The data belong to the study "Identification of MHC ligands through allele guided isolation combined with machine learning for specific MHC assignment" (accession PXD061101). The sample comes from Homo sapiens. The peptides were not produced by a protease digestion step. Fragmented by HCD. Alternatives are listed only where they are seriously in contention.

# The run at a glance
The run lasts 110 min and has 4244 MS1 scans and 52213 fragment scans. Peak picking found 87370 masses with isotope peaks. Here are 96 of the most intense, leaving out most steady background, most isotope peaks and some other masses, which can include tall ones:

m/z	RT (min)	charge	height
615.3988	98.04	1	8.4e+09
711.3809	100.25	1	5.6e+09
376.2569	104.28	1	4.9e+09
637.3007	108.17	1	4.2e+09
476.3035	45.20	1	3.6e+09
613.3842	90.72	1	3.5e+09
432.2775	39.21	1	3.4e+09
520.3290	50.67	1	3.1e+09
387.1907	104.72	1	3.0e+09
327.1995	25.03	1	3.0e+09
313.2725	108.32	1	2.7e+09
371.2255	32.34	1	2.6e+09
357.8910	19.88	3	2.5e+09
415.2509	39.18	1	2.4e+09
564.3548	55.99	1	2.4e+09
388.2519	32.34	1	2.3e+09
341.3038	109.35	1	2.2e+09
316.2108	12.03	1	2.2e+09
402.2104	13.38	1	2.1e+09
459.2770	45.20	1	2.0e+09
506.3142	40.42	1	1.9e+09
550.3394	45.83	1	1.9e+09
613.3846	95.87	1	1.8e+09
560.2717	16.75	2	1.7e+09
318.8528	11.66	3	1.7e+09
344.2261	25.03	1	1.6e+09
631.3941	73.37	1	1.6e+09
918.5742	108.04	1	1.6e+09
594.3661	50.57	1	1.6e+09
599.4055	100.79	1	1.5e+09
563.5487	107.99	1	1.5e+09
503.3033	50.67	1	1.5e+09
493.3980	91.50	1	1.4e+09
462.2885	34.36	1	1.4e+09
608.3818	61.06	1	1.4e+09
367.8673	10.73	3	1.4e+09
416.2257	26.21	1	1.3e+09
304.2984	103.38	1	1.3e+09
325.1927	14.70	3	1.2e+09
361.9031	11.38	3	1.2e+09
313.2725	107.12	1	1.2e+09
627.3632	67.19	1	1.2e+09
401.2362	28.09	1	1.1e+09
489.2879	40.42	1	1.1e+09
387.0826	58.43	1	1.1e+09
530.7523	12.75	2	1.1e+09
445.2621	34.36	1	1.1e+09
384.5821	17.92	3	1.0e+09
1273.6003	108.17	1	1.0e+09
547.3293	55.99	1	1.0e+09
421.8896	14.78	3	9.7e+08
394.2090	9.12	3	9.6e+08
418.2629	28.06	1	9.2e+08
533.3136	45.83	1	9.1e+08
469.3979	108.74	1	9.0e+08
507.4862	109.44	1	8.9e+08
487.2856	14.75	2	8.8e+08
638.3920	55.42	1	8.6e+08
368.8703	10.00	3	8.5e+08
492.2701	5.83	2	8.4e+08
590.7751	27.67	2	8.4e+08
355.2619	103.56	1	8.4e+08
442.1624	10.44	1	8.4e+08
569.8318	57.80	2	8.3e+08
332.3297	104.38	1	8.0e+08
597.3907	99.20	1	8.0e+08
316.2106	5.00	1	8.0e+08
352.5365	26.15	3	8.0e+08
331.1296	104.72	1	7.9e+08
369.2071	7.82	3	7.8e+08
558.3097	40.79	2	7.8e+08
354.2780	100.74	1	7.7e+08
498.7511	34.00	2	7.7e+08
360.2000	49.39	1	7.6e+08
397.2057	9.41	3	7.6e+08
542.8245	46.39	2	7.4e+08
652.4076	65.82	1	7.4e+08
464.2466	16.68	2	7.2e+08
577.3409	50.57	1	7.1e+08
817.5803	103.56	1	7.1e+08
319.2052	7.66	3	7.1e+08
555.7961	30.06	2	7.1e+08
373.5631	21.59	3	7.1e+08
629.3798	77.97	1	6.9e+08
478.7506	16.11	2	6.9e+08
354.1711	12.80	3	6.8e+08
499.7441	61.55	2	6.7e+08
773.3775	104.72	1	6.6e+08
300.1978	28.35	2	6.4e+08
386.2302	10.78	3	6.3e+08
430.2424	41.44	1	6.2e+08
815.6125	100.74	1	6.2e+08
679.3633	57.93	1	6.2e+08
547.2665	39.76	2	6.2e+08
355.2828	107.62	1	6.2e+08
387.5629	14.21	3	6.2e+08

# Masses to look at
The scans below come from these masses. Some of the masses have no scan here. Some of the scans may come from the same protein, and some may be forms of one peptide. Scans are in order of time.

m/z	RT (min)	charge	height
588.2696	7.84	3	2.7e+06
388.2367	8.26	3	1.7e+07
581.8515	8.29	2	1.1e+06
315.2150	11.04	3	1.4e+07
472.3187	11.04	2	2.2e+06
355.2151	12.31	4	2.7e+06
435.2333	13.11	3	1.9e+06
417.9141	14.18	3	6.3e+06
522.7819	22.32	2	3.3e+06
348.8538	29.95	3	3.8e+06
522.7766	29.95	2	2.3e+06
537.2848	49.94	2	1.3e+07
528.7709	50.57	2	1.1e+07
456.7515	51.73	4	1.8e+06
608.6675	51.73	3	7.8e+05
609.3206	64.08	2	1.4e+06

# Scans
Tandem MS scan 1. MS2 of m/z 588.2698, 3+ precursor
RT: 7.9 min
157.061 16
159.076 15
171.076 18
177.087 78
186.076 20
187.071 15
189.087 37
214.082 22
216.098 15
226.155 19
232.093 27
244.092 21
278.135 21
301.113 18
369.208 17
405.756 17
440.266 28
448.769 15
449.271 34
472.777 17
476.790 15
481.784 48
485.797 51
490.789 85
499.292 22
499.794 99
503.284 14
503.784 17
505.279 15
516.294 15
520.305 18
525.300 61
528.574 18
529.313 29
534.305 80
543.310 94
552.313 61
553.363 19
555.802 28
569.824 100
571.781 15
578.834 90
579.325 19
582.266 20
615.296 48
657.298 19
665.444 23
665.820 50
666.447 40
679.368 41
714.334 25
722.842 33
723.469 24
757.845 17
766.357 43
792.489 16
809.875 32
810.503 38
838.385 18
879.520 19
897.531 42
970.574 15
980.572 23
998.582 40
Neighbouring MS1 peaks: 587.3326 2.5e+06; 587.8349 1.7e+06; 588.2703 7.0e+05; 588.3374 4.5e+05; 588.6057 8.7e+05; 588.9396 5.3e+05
Marked peaks: b3-H2O (214.082); b3 (232.093); b4-H2O (301.113); y10^2 (571.781); parent-H2O^3 (582.266); y11^2 (615.296); y12^2 (665.820); y13-NH3^2 (714.334); y13^2 (722.842); y14-NH3^2 (757.845); y14^2 (766.357); y15^2 (809.875); y16^2 (838.385)
Suggested sequence: SGSSNTSTANRSTHNEL (0.90)
From: Max-interacting protein 1 (MXI1, P50539)

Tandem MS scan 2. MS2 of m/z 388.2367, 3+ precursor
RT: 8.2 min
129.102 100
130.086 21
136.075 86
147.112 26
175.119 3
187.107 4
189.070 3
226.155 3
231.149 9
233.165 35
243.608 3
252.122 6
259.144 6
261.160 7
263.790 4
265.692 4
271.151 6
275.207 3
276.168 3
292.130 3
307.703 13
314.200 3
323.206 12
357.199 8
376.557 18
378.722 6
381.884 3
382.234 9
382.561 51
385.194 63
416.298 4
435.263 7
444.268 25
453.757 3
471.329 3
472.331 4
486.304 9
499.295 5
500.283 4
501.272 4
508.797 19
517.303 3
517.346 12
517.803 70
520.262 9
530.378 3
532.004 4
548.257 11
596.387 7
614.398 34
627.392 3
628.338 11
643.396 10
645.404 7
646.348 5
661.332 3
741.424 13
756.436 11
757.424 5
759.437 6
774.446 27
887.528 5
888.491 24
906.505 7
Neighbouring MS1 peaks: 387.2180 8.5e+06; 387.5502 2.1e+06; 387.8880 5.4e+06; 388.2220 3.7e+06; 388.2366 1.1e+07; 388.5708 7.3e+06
Marked peaks: y1-H2O (129.102); y1-NH3 (130.086); y1 (147.112); b2-NH3 (259.144); y4^2 (265.692); y2 (275.207); b2 (276.168); y5-H2O^2 (314.200); y5^2 (323.206); y6-H2O^2 (378.722); parent-H2O^3 (382.234); parent-NH3^3 (382.561); y7-H2O^2 (435.263); y7^2 (444.268); internal DRVK (499.295); b4-H2O (500.283); b4-NH3 (501.272); b8^2 (508.797); y8^2 (517.803); y4 (530.378); y5-H2O (627.392); y5 (645.404); y6-H2O (756.436); y6-NH3 (757.424); y6 (774.446); y7 (887.528); b7 (888.491)
Suggested sequence: KFIEDRVKK (0.99)
From: T-complex protein 1 subunit zeta (CCT6A, P40227)
Probable second peptide in the scan: RNNYPTIRK/3 at m/z 387.89, with b2 (271.151); b3 (385.194); y3 (416.298); y4 (517.346); b4 (548.257); y5 (614.398)

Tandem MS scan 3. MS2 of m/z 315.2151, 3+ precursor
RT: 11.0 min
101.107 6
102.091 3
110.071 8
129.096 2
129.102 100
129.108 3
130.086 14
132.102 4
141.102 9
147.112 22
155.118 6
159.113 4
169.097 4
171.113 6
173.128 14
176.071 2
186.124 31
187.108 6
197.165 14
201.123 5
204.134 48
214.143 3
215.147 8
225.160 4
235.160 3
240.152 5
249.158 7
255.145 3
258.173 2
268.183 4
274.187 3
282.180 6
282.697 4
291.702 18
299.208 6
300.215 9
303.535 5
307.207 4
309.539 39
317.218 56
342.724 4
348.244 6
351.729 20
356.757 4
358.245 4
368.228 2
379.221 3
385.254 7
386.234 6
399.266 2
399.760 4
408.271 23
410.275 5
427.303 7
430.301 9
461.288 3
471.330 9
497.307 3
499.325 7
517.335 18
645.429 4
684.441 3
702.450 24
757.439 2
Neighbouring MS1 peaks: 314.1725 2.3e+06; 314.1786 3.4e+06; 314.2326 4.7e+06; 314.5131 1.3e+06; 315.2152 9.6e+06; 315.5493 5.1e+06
Marked peaks: a1 (101.107); y1-H2O (129.102); y1-NH3 (130.086); b3-H2O^2 (141.102); y1 (147.112); y3^2 (159.113); internal IG (171.113); internal SI-CO (173.128); y2-H2O (186.124); y2-NH3 (187.108); internal SI (201.123); y2 (204.134); b2-NH3 (225.160); b5-NH3^2 (249.158); b3-NH3 (282.180); b3 (299.208); parent-NH3^3 (309.539); y3 (317.218); y7-H2O^2 (342.724); y7^2 (351.729); b8^2 (399.266); y8-NH3^2 (399.760); y8^2 (408.271); b4-NH3 (410.275); b4 (427.303); y4 (430.301); b5-NH3 (497.307); y5-H2O (499.325); y5 (517.335); y6 (645.429); y7-H2O (684.441); y7 (702.450)
Suggested sequence: KIGKSILGK (0.99)
From: Eukaryotic elongation factor 2 kinase (EEF2K, O00418)

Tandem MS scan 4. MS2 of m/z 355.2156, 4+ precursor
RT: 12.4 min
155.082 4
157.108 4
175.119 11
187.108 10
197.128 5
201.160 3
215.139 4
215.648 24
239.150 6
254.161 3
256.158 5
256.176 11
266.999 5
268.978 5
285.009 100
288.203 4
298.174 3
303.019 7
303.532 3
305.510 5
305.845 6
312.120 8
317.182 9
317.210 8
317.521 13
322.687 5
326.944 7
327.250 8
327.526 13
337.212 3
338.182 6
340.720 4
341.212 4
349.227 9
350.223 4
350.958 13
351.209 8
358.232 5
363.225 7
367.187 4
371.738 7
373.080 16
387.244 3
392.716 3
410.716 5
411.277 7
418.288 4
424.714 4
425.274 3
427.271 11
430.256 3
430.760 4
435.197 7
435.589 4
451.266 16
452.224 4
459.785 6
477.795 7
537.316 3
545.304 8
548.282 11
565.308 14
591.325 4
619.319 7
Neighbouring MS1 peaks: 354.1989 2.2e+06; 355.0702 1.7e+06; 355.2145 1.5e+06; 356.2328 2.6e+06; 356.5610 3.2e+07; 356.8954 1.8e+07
Marked peaks: b2 (254.161); b4^2 (256.158); y2 (288.203); parent-NH3^4 (350.958); parent-NH3^4 13C (351.209); b6^2 (363.225); b7^2 (427.271); y3 (451.266); y4-NH3 (548.282); y4 (565.308)
Suggested sequence: RPRTITKNYRL (0.99)
From: NBAS subunit of NRZ tethering complex (NBAS, A2RRP1)

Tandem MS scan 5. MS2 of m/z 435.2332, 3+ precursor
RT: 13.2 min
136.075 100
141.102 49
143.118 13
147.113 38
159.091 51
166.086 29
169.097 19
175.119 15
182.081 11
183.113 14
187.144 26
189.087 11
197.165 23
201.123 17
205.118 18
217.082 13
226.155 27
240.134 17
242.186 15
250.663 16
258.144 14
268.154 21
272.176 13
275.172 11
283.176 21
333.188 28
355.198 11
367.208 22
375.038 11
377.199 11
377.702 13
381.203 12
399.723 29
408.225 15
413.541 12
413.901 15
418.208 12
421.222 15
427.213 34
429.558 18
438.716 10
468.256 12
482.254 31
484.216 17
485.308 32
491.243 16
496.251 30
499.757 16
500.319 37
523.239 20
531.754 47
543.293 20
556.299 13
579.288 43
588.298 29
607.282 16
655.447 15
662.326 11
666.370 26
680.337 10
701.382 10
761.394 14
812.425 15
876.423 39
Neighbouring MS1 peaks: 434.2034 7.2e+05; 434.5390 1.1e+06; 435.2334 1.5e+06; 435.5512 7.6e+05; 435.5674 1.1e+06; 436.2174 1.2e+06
Marked peaks: y1 (147.113); W immonium (159.091); b2 (242.186); y4^2 (250.663); y2-NH3 (258.144); y2 (275.172); y6^2 (381.203); parent-CH4SO^3 (413.901); parent-NH3^3 (429.558); y7^2 (438.716); internal NPKQ (468.256); y8-CH4SO^2 (499.757); y4 (500.319); y8-NH3^2 (523.239); y8^2 (531.754); b4 (543.293); y9-CH4SO^2 (556.299); b9^2 (579.288); y9^2 (588.298); y6 (761.394); y7-CH4SO (812.425); y7 (876.423)
Suggested sequence: KLWDM(+15.99)NPKQK (0.99)
From: E3 ubiquitin-protein ligase TTC3 (TTC3, P53804)

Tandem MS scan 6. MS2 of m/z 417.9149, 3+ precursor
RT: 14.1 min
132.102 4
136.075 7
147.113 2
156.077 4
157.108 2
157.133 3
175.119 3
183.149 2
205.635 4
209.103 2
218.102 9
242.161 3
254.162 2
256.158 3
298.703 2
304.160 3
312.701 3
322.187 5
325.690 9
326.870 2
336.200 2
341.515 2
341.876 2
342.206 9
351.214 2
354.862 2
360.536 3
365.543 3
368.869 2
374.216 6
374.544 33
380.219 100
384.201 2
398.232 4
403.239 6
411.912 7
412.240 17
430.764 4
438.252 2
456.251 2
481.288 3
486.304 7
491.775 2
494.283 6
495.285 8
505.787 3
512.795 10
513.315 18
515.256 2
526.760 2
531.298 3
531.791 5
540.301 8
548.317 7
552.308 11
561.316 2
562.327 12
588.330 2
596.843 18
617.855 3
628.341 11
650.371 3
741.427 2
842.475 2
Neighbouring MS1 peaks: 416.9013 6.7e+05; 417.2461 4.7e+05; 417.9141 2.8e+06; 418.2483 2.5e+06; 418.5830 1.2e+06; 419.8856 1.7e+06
Marked peaks: y1 (132.102); b3^2 (205.635); b2 (254.162); b4^2 (256.158); b5^2 (312.701); parent-H2O^3 (411.912); parent-NH3^3 (412.240); b7-NH3^2 (430.764); b4-NH3 (494.283); b8-NH3^2 (495.285); y9^2 (548.317); b9-NH3^2 (552.308); y5 (628.341); y6 (741.427); y7 (842.475)
Suggested sequence: RPRTIPRENI (0.99)
From: Chromodomain-helicase-DNA-binding protein 1 (CHD1, O14646)

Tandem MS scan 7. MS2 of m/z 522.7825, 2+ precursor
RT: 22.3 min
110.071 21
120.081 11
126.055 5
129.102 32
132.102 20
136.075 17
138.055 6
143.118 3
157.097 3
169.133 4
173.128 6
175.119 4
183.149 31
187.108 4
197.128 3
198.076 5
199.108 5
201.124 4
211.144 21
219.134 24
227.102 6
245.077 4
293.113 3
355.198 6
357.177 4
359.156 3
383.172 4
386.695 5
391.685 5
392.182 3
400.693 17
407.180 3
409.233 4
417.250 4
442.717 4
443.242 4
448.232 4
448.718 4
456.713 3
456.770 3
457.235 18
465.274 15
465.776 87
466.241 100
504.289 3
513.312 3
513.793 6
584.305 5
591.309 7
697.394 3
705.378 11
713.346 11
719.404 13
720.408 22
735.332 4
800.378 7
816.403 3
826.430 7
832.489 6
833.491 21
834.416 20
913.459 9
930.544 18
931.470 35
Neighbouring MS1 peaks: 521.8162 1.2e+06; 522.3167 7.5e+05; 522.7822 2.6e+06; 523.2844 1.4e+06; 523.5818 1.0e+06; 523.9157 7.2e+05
Marked peaks: y1 (132.102); a2 (183.149); internal PE-CO (199.108); y2-H2O (201.124); b2 (211.144); y2 (219.134); internal PE (227.102); internal PEK (355.198); internal TQE (359.156); b8-H2O^2 (448.232); b8-NH3^2 (448.718); b8^2 (457.235); y8^2 (466.241); internal PEKTQ (584.305); b6 (697.394); y6 (705.378); internal PEKTQE (713.346); y7-H2O (816.403); b7 (826.430); y7 (834.416); b8 (913.459); y8 (931.470)
Suggested sequence: LPEKTQESL (0.99)
From: Tumor protein D52 (TPD52, P55327)

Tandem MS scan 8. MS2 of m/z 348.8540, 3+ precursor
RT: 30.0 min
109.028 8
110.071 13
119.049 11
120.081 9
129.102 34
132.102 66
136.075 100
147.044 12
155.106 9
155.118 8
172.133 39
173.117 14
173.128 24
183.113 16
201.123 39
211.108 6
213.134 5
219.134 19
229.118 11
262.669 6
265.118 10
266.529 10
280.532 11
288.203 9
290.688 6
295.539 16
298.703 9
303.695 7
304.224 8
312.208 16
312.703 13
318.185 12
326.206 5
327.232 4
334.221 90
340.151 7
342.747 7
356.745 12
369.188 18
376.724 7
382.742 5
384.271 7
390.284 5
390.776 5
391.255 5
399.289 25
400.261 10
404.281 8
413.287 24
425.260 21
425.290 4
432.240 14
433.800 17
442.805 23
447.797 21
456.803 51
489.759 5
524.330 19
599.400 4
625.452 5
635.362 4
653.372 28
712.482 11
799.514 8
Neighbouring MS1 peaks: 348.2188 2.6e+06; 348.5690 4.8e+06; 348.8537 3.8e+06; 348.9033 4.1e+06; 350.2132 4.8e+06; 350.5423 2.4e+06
Marked peaks: H immonium (110.071); y1 (132.102); Y immonium (136.075); y3^2 (213.134); y4^2 (262.669); a2 (265.118); y2 (288.203); y5-H2O^2 (318.185); y6^2 (376.724); y3 (425.260); y7-H2O^2 (432.240); y4 (524.330); y5-H2O (635.362); y5 (653.372)
Suggested sequence: YEVEVHRL (0.98)
From: Protein O-linked-mannose beta-1,2-N-acetylglucosaminyltransferase 1 (POMGNT1, Q8WZA1)

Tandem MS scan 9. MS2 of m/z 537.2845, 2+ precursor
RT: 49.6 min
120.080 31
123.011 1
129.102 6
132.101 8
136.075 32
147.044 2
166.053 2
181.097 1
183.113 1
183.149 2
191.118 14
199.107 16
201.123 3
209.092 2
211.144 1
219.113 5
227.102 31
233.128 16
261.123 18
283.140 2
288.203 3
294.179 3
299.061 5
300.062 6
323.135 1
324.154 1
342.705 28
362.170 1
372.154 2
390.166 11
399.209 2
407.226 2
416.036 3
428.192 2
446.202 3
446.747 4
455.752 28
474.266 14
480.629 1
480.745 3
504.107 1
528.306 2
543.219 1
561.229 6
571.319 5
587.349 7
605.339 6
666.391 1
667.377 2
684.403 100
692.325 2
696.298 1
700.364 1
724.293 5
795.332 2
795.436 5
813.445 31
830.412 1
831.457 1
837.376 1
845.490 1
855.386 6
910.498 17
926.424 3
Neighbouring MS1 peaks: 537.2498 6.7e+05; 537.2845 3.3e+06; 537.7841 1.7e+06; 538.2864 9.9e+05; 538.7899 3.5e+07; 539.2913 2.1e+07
Marked peaks: y1 (132.101); Y immonium (136.075); internal PL-CO (183.149); internal PE-CO (199.107); internal PE-H2O (209.092); internal PL (211.144); internal PE (227.102); a2 (233.128); b2 (261.123); y2 (288.203); y5^2 (294.179); internal PEP (324.154); y6^2 (342.705); a3 (362.170); b3-H2O (372.154); b3 (390.166); y7^2 (407.226); y8-H2O^2 (446.747); y8^2 (455.752); y4 (474.266); y5 (587.349); y6-H2O (666.391); y6-NH3 (667.377); y6 (684.403); y7-H2O (795.436); y7 (813.445); y8 (910.498)
Suggested sequence: YPEPLGERL (0.99)
From: Cullin-2 (CUL2, Q13617)

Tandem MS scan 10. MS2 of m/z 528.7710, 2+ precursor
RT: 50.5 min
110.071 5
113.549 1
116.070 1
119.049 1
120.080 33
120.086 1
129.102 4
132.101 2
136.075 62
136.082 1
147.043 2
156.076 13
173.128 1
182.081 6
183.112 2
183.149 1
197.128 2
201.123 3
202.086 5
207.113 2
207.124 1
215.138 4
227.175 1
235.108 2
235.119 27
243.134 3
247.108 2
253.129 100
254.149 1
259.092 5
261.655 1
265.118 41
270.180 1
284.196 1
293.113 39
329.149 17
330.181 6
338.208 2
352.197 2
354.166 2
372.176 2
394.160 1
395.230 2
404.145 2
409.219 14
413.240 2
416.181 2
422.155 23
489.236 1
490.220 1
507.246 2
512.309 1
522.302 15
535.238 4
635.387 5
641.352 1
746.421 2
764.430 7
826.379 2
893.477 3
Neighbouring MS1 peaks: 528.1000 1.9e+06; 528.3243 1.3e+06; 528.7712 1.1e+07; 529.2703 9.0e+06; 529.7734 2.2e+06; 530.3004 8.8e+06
Marked peaks: H immonium (110.071); Y immonium (136.075); y1 (156.076); internal VP (197.128); internal EI-CO (215.138); internal IL (227.175); y2-H2O (235.119); internal EI (243.134); y2 (253.129); internal GVP (254.149); internal EE (259.092); y5^2 (261.655); a2 (265.118); internal LGV (270.180); internal ILG (284.196); b2 (293.113); y3 (352.197); internal EEI-H2O (354.166); internal EEI (372.176); a3 (394.160); b3-H2O (404.145); y4 (409.219); internal EILG (413.240); b3 (422.155); a4 (507.246); y5 (522.302); b4 (535.238); y6 (635.387); y7-H2O (746.421); y7 (764.430); y8 (893.477)
Suggested sequence: YEEILGVPH (0.99)
From: NBAS subunit of NRZ tethering complex (NBAS, A2RRP1)

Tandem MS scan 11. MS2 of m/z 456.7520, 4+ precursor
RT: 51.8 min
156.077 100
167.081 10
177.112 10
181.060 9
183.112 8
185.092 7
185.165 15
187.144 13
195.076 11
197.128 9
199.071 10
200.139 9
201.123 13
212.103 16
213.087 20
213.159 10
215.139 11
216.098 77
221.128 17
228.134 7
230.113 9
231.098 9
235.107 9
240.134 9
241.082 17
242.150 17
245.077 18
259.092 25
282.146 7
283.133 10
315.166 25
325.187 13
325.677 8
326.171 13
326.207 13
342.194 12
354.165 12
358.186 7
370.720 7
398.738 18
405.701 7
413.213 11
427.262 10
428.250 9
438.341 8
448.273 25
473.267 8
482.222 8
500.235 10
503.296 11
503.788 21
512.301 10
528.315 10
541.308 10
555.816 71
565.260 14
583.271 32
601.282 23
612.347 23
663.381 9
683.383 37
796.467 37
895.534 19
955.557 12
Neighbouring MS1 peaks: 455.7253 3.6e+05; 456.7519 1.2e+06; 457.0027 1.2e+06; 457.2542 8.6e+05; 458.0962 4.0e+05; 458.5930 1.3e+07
Marked peaks: y1 (156.077); internal LS-H2O (183.112); internal VL-CO (185.165); internal TL-CO (187.144); internal TL-H2O (197.128); internal AK (200.139); internal LS (201.123); internal QT-H2O (212.103); internal VL (213.159); internal TL (215.139); internal SQ (216.098); internal QV (228.134); internal QT (230.113); a2 (231.098); b2-H2O (241.082); internal IQ (242.150); b2 (259.092); internal SQV (315.166); y6^2 (342.194); b3-H2O (354.165); y7^2 (398.738); y3 (413.213); internal LSQV (428.250); y8^2 (448.273); b4-H2O (482.222); b4 (500.235); y9-H2O^2 (503.296); y9-NH3^2 (503.788); y9^2 (512.301); y4 (541.308); y10^2 (555.816); b5-H2O (583.271); b5 (601.282); y5 (612.347); y6 (683.383); y7 (796.467); y8 (895.534)
Suggested sequence: EEIQTLSQVLAAKEKH (0.99)
From: Tumor protein D52 (TPD52, P55327)

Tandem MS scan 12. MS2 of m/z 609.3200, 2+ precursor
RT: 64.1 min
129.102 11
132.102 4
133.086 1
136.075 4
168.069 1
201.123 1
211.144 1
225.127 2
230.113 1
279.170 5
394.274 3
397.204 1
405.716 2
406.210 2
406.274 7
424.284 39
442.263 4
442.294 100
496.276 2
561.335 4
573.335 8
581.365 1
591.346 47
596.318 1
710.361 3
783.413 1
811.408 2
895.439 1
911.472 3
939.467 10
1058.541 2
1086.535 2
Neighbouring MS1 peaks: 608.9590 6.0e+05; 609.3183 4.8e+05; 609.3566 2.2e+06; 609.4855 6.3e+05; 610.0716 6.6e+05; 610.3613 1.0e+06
Marked peaks: y1 (132.102); Y immonium (136.075); y2 (279.170); b6-H2O^2 (397.204); b6^2 (406.210); b4 (596.318); b5 (710.361); a6 (783.413); b6 (811.408); a7 (911.472); b7 (939.467); a8 (1058.541); b8 (1086.535)
Suggested sequence: YRYLNTQFI (0.90)
From: Cullin-2 (CUL2, Q13617)

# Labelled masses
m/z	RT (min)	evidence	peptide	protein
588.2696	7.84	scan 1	SGSSNTSTANRSTHNEL	MXI1
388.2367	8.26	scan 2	KFIEDRVKK	CCT6A
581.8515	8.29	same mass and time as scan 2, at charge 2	KFIEDRVKK	CCT6A
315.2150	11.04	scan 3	KIGKSILGK	EEF2K
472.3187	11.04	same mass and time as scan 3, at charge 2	KIGKSILGK	EEF2K
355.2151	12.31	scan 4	RPRTITKNYRL	NBAS
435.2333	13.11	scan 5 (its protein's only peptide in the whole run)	KLWDM(+15.99)NPKQK	TTC3 (rests on one peptide)
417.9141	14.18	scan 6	RPRTIPRENI	CHD1
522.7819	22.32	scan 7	LPEKTQESL	TPD52
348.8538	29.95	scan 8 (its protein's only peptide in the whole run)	YEVEVHRL	POMGNT1 (rests on one peptide)
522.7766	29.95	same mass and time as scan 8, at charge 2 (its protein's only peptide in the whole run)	YEVEVHRL	POMGNT1 (rests on one peptide)
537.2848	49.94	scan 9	YPEPLGERL	CUL2
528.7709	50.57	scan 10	YEEILGVPH	NBAS
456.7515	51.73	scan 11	EEIQTLSQVLAAKEKH	TPD52
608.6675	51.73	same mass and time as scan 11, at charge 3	EEIQTLSQVLAAKEKH	TPD52
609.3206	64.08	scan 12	YRYLNTQFI	CUL2

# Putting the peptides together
- Scans 4 and 10: 2 peptides of NBAS subunit of NRZ tethering complex (NBAS, A2RRP1). These scans cover residues 508-518 and 698-706 of its 2371 residues.
- Scans 7 and 11: 2 peptides of Tumor protein D52 (TPD52, P55327). These scans cover residues 88-103 and 216-224 of its 224 residues.
- Scans 9 and 12: 2 peptides of Cullin-2 (CUL2, Q13617). These scans cover residues 49-57 and 105-113 of its 745 residues.